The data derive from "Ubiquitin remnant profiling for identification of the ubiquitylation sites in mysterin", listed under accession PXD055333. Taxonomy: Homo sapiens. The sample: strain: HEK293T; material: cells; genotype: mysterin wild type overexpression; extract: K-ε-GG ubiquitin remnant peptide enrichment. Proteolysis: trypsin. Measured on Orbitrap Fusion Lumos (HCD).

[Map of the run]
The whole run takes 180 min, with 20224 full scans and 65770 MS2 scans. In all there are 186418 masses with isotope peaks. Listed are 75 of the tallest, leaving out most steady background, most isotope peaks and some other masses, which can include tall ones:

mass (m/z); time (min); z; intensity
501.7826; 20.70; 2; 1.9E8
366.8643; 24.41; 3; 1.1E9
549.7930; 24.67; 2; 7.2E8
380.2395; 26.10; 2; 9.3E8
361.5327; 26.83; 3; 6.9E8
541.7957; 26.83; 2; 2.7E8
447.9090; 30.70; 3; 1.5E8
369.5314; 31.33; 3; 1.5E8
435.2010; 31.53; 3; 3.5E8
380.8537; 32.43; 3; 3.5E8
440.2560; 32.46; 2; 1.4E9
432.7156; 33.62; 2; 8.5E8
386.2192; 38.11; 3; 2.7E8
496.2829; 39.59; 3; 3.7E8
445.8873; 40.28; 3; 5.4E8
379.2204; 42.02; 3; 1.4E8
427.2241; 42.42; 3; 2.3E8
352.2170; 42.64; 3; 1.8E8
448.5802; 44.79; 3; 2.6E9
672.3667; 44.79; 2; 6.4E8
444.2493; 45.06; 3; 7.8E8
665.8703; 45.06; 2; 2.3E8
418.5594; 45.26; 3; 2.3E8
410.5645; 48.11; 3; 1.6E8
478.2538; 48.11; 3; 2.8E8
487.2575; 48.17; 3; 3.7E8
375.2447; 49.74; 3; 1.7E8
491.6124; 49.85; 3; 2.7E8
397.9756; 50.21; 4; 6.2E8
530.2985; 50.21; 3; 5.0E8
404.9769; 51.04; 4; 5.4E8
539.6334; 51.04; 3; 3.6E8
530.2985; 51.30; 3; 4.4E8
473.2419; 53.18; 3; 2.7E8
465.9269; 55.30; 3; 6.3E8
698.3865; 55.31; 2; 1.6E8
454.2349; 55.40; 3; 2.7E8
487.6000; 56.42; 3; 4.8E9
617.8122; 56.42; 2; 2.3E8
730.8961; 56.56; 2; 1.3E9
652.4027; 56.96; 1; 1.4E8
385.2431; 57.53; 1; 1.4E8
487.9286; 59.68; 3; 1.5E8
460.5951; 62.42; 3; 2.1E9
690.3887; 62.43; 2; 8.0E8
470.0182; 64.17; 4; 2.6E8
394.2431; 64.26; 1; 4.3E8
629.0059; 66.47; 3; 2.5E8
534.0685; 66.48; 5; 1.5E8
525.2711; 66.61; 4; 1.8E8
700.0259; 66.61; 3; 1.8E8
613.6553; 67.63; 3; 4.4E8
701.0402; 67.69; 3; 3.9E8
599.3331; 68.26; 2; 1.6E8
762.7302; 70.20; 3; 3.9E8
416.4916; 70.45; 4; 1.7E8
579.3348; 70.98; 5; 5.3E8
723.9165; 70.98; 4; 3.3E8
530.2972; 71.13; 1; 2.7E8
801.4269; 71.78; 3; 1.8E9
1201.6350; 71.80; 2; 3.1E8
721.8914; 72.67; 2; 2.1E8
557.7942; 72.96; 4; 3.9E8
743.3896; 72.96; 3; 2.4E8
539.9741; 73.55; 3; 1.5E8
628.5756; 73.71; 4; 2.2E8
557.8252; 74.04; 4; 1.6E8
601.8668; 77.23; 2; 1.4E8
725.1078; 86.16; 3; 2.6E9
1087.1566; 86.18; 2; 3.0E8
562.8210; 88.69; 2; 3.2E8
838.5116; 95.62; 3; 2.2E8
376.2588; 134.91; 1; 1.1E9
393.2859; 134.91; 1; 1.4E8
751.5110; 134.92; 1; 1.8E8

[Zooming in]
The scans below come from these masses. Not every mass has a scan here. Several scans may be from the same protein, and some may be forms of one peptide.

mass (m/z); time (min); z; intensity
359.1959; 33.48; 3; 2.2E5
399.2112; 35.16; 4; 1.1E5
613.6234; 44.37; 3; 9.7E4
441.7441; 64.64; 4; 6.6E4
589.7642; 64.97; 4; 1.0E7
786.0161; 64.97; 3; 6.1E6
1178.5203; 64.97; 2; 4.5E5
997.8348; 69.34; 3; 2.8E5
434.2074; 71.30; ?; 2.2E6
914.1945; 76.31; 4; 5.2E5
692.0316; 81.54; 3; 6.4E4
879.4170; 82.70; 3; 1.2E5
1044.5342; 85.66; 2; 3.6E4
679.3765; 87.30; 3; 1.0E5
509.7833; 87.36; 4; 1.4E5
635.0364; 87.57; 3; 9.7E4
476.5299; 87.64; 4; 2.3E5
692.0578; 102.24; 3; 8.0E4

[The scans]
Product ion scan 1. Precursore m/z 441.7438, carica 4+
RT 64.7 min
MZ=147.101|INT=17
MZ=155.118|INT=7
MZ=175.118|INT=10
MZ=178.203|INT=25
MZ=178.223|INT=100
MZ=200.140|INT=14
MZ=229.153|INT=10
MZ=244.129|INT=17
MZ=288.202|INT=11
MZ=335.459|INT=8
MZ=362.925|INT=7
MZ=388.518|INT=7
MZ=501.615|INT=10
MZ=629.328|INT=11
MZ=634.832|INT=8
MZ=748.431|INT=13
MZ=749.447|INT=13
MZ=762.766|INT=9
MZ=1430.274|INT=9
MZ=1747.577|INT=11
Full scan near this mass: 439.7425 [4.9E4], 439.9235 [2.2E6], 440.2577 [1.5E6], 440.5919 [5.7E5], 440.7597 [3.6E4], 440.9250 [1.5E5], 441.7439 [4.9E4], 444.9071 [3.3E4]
Peptide call: none found

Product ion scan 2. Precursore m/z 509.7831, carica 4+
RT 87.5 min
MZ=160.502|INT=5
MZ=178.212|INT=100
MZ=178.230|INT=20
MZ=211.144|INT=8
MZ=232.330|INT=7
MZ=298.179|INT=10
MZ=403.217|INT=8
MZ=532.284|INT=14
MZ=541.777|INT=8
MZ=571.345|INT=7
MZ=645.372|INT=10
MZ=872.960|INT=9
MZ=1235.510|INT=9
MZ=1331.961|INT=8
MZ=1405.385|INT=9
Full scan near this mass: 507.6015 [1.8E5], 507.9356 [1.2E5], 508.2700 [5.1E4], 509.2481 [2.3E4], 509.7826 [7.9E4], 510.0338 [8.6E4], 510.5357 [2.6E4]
Peptide call: SPLVAAMQHFLPVLK(+114.04)DR
Confidence in the match: good
Protein: Importin-7 (IPO7, O95373)
Peaks accounted for:
532.284	y3
645.372	y4
298.179	b3
541.777	b10++

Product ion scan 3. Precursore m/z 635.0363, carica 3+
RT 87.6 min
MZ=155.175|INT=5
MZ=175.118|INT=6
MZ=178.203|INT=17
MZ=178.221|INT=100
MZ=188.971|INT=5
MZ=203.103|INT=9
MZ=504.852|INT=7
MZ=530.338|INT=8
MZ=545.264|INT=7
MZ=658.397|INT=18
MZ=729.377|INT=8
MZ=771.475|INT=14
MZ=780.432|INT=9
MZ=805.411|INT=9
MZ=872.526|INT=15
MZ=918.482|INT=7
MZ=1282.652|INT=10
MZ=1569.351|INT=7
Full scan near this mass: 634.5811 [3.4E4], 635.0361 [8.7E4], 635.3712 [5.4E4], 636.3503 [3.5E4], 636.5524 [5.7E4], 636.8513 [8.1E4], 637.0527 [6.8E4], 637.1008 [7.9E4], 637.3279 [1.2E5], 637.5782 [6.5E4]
Peptide call: FLHFPYLLTLQLK(+114.04)R
Confidence in the match: firm
Protein: Ubiquitin carboxyl-terminal hydrolase 47 (USP47, Q96K76)
Peaks accounted for:
175.118	y1
530.338	y3
658.397	y4
771.475	y5
872.526	y6
918.482	b7

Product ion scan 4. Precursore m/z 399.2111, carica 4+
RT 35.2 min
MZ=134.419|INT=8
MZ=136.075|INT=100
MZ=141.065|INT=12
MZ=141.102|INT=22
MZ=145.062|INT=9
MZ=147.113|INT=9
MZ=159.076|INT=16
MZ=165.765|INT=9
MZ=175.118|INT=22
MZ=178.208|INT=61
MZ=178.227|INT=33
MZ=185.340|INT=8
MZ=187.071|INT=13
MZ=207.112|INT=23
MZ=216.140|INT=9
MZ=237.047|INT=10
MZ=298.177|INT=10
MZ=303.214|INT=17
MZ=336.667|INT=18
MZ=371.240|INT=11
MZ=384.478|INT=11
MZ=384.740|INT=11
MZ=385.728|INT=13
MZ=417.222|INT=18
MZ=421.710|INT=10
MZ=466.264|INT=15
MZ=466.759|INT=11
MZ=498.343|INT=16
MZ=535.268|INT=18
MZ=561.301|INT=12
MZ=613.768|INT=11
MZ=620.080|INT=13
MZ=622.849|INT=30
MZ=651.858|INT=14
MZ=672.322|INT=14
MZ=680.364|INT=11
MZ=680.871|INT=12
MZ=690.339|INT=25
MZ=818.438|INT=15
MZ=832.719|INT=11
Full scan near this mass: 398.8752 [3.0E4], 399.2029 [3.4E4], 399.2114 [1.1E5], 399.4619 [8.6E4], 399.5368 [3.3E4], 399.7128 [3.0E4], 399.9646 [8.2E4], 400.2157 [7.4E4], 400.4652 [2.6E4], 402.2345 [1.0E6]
Peptide call: YADAK(+114.04)LKEEEKR
Confidence in the match: firm
Protein: Cullin-5 (CUL5, Q93034)
Peaks accounted for:
175.118	y1
303.214	y2
561.301	y4
690.339	y5
818.438	y6
466.264	y7++
622.849	y9++
680.364	y10++
672.322	y5-H2O
336.667	y5-H2O++
207.112	a2
159.076	int. AD-CO
187.071	int. AD
136.075	immonium Y
680.871	y10++ M+1

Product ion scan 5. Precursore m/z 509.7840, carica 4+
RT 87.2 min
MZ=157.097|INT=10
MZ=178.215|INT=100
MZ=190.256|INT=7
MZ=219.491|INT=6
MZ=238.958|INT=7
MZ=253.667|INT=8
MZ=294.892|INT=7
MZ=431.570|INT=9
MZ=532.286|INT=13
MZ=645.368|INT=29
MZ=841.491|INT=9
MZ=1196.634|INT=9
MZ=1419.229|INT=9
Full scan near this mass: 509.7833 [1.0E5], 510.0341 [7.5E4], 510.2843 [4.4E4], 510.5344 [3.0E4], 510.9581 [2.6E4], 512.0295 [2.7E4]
Peptide call: SPLVAAMQHFLPVLK(+114.04)DR
Confidence in the match: tentative
Protein: Importin-7 (IPO7, O95373), if the peptide is right
Peaks accounted for:
532.286	y3
645.368	y4
841.491	y6
157.097	a2

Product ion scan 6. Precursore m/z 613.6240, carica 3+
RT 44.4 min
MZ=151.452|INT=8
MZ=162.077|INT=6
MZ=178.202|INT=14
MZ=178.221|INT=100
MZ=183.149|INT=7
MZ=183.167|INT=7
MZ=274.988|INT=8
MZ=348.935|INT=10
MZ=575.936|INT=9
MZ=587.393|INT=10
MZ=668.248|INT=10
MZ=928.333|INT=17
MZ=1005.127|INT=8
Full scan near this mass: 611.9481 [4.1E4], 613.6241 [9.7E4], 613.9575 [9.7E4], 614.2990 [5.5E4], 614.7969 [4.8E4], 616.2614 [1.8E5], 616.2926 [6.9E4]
Peptide call: K(+114.04)AVEQLKMEAC(+57.02)M(+15.99)DR
Confidence in the match: speculative
Alternatives: KAVEQLK(+114.04)MEAC(+57.02)M(+15.99)DR - speculative
These differ only in where the modification sits.
Protein: Guanine nucleotide-binding protein G(I)/G(S)/G(O) subunit gamma-4 (GNG4, P50150), if the peptide is right
Peaks accounted for (best match):
668.248	y5
928.333	y7

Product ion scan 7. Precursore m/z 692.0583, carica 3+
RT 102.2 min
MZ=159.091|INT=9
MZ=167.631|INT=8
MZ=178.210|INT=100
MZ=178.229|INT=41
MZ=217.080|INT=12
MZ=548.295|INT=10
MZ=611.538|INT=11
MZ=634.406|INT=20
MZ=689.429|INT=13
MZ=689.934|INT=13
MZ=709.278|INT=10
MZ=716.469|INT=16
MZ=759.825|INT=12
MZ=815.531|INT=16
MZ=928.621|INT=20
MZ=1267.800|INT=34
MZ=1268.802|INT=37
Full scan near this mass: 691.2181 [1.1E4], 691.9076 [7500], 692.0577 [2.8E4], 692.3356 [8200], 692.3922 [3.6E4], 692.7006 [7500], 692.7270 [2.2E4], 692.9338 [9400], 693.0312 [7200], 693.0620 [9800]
Peptide call: TDYWLQPEIIVK(+114.04)IITK
Confidence in the match: fair
Alternatives: TDYWLQPEIIVKIITK(+114.04) - speculative
These differ only in where the modification sits.
Protein: DNA/RNA-binding protein KIN17 (KIN, O60870)
Peaks accounted for (best match):
716.469	y5
815.531	y6
928.621	y7
1267.800	y10
634.406	y10++
217.080	b2
689.429	y11-H2O++
159.091	immonium W
689.934	y11-H2O++ M+1
1268.802	y10 M+1

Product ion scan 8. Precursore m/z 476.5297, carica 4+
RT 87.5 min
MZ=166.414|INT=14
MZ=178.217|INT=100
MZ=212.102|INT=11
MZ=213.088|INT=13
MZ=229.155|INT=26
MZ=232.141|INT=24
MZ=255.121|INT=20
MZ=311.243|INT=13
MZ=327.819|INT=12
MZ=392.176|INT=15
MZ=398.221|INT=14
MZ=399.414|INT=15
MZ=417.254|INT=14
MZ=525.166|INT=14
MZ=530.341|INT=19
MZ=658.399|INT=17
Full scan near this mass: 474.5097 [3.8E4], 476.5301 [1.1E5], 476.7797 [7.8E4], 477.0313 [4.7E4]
Peptide call: FLHFPYLLTLQLK(+114.04)R
Confidence in the match: good
Protein: Ubiquitin carboxyl-terminal hydrolase 47 (USP47, Q96K76)
Peaks accounted for:
417.254	y2
530.341	y3
658.399	y4
398.221	b3

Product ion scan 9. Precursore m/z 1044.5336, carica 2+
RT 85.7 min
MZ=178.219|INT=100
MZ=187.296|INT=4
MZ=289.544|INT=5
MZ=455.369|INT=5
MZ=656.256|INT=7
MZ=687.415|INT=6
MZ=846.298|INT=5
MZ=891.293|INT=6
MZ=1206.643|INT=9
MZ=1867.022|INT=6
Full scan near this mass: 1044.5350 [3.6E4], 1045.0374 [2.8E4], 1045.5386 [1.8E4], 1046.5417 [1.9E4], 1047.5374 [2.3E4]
Peptide call: (-17.03)-QTEQADLINELYQGK(+114.04)LK
Confidence in the match: tentative
Protein: Ubiquitin carboxyl-terminal hydrolase 47 (USP47, Q96K76), if the peptide is right
Peaks accounted for:
687.415	y5
1206.643	y9
656.256	b6

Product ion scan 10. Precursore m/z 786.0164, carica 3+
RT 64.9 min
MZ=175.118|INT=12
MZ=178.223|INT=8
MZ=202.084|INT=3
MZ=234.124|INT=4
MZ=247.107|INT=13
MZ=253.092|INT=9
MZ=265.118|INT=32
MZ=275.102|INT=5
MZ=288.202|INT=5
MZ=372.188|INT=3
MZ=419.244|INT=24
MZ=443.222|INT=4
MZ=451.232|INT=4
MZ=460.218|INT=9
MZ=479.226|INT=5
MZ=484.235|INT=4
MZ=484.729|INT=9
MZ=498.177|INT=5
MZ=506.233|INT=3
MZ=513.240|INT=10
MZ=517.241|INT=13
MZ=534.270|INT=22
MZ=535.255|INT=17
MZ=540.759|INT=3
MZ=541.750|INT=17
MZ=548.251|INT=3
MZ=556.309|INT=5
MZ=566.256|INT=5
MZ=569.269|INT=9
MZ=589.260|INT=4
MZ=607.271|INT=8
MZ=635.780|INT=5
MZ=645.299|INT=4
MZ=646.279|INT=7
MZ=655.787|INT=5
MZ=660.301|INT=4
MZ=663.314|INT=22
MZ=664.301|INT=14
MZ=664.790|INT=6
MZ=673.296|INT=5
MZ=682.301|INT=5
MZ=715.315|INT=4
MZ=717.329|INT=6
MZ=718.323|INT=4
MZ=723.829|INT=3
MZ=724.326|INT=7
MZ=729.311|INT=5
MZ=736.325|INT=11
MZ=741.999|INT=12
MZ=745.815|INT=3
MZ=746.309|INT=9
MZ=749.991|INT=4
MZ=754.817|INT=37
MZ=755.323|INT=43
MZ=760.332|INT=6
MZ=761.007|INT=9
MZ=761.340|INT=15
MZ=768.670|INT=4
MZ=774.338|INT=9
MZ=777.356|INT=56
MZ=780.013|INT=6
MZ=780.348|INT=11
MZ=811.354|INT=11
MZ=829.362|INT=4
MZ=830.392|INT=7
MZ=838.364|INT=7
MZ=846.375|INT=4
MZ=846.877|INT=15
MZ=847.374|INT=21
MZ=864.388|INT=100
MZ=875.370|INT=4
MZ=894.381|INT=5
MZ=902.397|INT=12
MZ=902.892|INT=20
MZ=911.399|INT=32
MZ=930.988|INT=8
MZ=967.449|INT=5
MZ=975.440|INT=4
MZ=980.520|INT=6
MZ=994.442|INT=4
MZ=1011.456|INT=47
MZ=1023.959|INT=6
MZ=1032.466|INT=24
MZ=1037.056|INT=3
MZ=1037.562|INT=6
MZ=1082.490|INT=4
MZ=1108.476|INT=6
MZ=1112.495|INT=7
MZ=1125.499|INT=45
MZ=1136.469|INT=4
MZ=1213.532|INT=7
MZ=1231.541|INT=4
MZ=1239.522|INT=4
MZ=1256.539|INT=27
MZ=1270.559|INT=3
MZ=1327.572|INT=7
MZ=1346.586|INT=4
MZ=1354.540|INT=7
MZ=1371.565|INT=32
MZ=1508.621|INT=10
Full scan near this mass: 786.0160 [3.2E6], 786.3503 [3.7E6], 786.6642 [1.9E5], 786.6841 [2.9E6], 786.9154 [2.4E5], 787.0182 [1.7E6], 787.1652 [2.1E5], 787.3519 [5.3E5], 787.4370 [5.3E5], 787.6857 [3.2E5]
Peptide call: EYK(+114.04)EAIHDMNFSNEDMIR
Confidence in the match: firm
Protein: Transcription elongation factor A protein-like 4 (TCEAL4, Q96EI5)
Peaks accounted for:
175.118	y1
288.202	y2
419.244	y3
534.270	y4
663.314	y5
777.356	y6
864.388	y7
1011.456	y8
506.233	y8++
1125.499	y9
1256.539	y10
1371.565	y11
1508.621	y12
754.817	y12++
811.354	y13++
846.877	y14++
911.399	y15++
1032.466	y16++
535.255	b3
1231.541	b9
673.296	b10++
847.374	b13++
645.299	y5-H2O
760.332	y6-NH3
846.375	y7-H2O
1108.476	y9-NH3
1239.522	y10-NH3
1354.540	y11-NH3
745.815	y12-H2O++
746.309	y12-NH3++
902.397	y15-H2O++
1023.959	y16-NH3++
275.102	b2-H2O
517.241	b3-H2O
646.279	b4-H2O
484.235	b7-H2O++
484.729	b7-NH3++
1082.490	b8-H2O
541.750	b8-H2O++
1213.532	b9-H2O
607.271	b9-H2O++
1327.572	b10-H2O
838.364	b13-H2O++
902.892	b14-H2O++
265.118	a2
780.013	precursor-H2O+++
202.084	int. SN
253.092	int. HD
372.188	int. K(+114.04)E
443.222	int. K(+114.04)EA
451.232	int. EAIH
498.177	int. HDMN
556.309	int. K(+114.04)EAI
755.323	y12++ M+1
780.348	precursor-H2O+++ M+1

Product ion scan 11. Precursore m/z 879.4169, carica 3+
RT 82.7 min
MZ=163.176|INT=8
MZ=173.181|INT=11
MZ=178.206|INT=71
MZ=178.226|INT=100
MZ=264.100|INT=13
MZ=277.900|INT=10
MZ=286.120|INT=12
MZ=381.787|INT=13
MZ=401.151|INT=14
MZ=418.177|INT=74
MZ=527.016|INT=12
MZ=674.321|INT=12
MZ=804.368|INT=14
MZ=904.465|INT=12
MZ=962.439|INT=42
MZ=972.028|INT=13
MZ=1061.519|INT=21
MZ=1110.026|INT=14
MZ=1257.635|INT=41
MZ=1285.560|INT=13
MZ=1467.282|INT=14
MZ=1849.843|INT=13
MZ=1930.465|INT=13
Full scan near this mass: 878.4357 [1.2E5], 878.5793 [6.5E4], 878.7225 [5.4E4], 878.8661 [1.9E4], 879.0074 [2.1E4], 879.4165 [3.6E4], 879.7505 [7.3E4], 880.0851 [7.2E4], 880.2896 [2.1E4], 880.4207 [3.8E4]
Peptide call: HGGYK(+114.04)FSAPVVPSSFNFGGPAPGMN
Confidence in the match: tentative
Protein: Importin-7 (IPO7, O95373), if the peptide is right
Peaks accounted for:
264.100	y2
418.177	y4
804.368	b6
962.439	b8
1257.635	b11
1110.026	b21++
401.151	y4-NH3
286.120	int. PGM

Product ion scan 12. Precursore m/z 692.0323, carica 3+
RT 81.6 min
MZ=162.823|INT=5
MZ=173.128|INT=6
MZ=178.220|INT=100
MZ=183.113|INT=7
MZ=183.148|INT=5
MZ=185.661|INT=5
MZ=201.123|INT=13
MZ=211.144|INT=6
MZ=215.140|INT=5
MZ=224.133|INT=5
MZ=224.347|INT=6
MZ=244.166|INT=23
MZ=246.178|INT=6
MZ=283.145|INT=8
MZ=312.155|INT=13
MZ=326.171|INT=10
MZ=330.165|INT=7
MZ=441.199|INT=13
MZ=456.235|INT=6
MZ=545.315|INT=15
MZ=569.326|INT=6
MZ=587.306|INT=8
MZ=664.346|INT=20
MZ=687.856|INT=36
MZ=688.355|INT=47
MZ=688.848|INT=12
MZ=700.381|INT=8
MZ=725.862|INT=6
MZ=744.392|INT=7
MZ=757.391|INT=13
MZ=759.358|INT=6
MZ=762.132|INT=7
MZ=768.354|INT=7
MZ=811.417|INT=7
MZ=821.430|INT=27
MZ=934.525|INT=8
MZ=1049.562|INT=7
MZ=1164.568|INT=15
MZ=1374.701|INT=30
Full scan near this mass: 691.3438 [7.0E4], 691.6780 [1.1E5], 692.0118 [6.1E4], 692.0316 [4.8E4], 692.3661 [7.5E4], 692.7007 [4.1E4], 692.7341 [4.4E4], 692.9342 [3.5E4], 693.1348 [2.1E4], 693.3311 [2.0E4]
Peptide call: LSEISGIPLDDIEFAK(+114.04)GR
Confidence in the match: good
Protein: Ubiquitin carboxyl-terminal hydrolase 47 (USP47, Q96K76)
Peaks accounted for:
545.315	y4
821.430	y6
934.525	y7
1164.568	y9
1374.701	y11
687.856	y11++
744.392	y12++
201.123	b2
330.165	b3
587.306	b6
700.381	b7
183.113	b2-H2O
312.155	b3-H2O
173.128	a2
326.171	int. PLD
441.199	int. PLDD
688.355	y11++ M+1

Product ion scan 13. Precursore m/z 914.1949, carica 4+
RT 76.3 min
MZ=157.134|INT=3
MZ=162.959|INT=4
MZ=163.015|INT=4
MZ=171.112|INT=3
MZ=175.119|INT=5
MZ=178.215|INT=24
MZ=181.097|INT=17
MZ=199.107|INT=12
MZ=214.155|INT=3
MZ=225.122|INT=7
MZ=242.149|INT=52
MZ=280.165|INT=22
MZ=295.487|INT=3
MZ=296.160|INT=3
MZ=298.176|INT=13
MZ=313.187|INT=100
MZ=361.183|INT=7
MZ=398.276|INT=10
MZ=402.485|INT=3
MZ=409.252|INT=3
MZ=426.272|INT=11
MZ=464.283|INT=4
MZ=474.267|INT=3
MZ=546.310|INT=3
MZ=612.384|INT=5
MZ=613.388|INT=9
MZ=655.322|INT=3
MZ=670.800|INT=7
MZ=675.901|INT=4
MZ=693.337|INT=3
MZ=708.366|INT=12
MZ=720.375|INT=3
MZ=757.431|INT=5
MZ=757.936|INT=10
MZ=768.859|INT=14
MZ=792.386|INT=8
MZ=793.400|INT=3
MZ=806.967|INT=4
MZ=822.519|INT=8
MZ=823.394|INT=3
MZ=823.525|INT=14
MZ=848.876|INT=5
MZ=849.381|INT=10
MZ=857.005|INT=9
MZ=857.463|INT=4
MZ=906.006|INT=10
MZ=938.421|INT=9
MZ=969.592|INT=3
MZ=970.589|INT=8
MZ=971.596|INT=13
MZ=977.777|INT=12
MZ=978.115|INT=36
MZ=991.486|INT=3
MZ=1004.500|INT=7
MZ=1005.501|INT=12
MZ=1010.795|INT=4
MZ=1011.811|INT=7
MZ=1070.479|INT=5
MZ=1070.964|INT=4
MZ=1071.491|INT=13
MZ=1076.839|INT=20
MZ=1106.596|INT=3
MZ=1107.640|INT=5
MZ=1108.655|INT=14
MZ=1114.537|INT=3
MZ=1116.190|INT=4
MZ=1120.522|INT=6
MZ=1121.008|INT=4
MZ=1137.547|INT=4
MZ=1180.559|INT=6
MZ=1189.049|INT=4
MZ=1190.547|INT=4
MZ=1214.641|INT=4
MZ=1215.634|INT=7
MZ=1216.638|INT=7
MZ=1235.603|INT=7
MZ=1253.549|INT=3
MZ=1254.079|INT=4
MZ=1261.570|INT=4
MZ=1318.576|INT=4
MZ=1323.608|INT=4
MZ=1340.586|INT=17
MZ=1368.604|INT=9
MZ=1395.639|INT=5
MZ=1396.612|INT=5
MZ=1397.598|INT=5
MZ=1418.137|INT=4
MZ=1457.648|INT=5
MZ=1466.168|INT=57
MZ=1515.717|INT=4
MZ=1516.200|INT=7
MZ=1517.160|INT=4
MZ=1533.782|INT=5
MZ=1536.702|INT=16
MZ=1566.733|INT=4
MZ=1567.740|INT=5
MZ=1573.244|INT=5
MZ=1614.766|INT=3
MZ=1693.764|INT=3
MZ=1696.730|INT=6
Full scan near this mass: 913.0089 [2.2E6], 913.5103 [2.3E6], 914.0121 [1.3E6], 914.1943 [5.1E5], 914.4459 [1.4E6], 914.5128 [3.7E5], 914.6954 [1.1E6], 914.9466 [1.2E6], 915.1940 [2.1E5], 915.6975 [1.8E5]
Peptide call: IQALPTVPVTEEHVGSGLEC(+57.02)PVC(+57.02)K(+114.04)DDYALGER
Confidence in the match: firm
Protein: E3 ubiquitin-protein ligase RNF126 (RNF126, Q9BV68)
Peaks accounted for:
175.119	y1
361.183	y3
181.097	y3++
474.267	y4
708.366	y6
823.394	y7
938.421	y8
1180.559	y9
1340.586	y10
670.800	y10++
1536.702	y12
768.859	y12++
1696.730	y13
848.876	y13++
1070.479	y18++
1466.168	y25++
977.777	y25+++
1515.717	y26++
1010.795	y26+++
1614.766	y28++
1076.839	y28+++
1114.537	y29+++
242.149	b2
313.187	b3
426.272	b4
1457.648	y25-NH3++
225.122	b2-NH3
296.160	b3-NH3
214.155	a2
398.276	a4
171.112	int. GL
199.107	int. PT
280.165	int. PTV-H2O
298.176	int. PTV
978.115	y25+++ M+1

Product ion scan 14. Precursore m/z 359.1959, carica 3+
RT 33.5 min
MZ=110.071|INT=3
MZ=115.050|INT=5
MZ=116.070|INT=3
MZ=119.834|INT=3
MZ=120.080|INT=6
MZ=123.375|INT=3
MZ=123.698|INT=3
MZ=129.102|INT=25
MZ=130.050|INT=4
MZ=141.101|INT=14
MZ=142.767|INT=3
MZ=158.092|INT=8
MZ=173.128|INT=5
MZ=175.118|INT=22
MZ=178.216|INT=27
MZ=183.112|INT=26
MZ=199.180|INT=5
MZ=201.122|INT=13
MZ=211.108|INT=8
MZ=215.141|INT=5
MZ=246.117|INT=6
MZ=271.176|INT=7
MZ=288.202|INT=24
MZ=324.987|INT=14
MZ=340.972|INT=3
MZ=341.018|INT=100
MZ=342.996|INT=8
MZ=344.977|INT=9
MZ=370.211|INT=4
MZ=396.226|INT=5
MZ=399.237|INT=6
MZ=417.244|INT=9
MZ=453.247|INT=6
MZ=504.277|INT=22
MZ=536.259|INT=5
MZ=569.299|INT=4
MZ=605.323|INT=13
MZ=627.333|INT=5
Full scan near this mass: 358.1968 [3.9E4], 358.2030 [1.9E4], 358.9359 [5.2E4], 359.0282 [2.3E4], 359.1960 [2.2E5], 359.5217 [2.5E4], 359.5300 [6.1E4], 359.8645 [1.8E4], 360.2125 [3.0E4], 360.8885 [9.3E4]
Peptide call: EVK(+114.04)TSELR
Confidence in the match: firm
Protein: Importin-7 (IPO7, O95373)
Peaks accounted for:
175.118	y1
288.202	y2
417.244	y3
504.277	y4
605.323	y5
158.092	y1-NH3
271.176	y2-NH3
399.237	y3-H2O
211.108	b2-H2O
453.247	b3-H2O
201.122	a2

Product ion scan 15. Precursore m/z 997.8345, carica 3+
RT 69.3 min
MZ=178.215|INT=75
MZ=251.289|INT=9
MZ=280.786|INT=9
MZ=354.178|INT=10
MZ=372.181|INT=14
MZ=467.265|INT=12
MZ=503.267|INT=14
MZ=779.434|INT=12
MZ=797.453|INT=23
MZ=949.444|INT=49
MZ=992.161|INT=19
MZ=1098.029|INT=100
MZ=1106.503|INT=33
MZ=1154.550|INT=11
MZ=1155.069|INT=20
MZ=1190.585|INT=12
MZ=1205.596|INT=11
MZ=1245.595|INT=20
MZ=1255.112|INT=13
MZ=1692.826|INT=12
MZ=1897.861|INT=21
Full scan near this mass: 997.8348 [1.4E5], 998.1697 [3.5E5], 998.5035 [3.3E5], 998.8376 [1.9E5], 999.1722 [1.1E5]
Peptide call: EK(+114.04)IQALPTVPVTEEHVGSGLEC(+57.02)PVC(+57.02)K
Confidence in the match: tentative
Protein: E3 ubiquitin-protein ligase RNF126 (RNF126, Q9BV68), if the peptide is right
Peaks accounted for:
503.267	y4
1106.503	y10
1897.861	y17
949.444	y17++
1098.029	y20++
1154.550	y21++
372.181	b2
797.453	b6
1245.595	y23-NH3++
354.178	b2-H2O
467.265	b3-H2O
779.434	b6-H2O
992.161	precursor-NH3+++

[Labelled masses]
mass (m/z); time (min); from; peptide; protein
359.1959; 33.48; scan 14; EVK(+114.04)TSELR; IPO7
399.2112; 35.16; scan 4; YADAK(+114.04)LKEEEKR; CUL5
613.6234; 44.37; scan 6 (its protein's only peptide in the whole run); K(+114.04)AVEQLKMEAC(+57.02)M(+15.99)DR (only a guess); GNG4, if the peptide is right (rests on one peptide)
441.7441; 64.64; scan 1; unlabelled; -
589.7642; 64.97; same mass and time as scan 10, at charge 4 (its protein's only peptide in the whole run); EYK(+114.04)EAIHDMNFSNEDMIR; TCEAL4 (rests on one peptide)
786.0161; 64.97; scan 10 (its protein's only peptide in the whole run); EYK(+114.04)EAIHDMNFSNEDMIR; TCEAL4 (rests on one peptide)
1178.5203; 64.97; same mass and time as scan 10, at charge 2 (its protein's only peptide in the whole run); EYK(+114.04)EAIHDMNFSNEDMIR; TCEAL4 (rests on one peptide)
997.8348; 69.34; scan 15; EK(+114.04)IQALPTVPVTEEHVGSGLEC(+57.02)PVC(+57.02)K (uncertain); RNF126, if the peptide is right
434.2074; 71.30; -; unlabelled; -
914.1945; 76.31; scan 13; IQALPTVPVTEEHVGSGLEC(+57.02)PVC(+57.02)K(+114.04)DDYALGER; RNF126
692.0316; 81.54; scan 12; LSEISGIPLDDIEFAK(+114.04)GR; USP47
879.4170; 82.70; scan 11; HGGYK(+114.04)FSAPVVPSSFNFGGPAPGMN (uncertain); IPO7, if the peptide is right
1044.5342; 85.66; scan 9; (-17.03)-QTEQADLINELYQGK(+114.04)LK (uncertain); USP47, if the peptide is right
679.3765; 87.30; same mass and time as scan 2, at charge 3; SPLVAAMQHFLPVLK(+114.04)DR; IPO7
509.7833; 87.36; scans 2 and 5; SPLVAAMQHFLPVLK(+114.04)DR; IPO7
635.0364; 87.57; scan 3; FLHFPYLLTLQLK(+114.04)R; USP47
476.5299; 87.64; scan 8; FLHFPYLLTLQLK(+114.04)R; USP47
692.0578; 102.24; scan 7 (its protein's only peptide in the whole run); TDYWLQPEIIVK(+114.04)IITK (site uncertain); KIN (rests on one peptide)

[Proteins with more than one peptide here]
- Scans 2 and 14: 2 peptides of Importin-7 (IPO7, O95373). These scans cover residues 168-184 and 772-779 of its 1038 residues. Scans 5 and 11 may belong here too.
- Scans 3, 8 and 12: 2 peptides of Ubiquitin carboxyl-terminal hydrolase 47 (USP47, Q96K76). These scans cover residues 379-392 and 1259-1276 of its 1375 residues. Scan 9 may belong here too.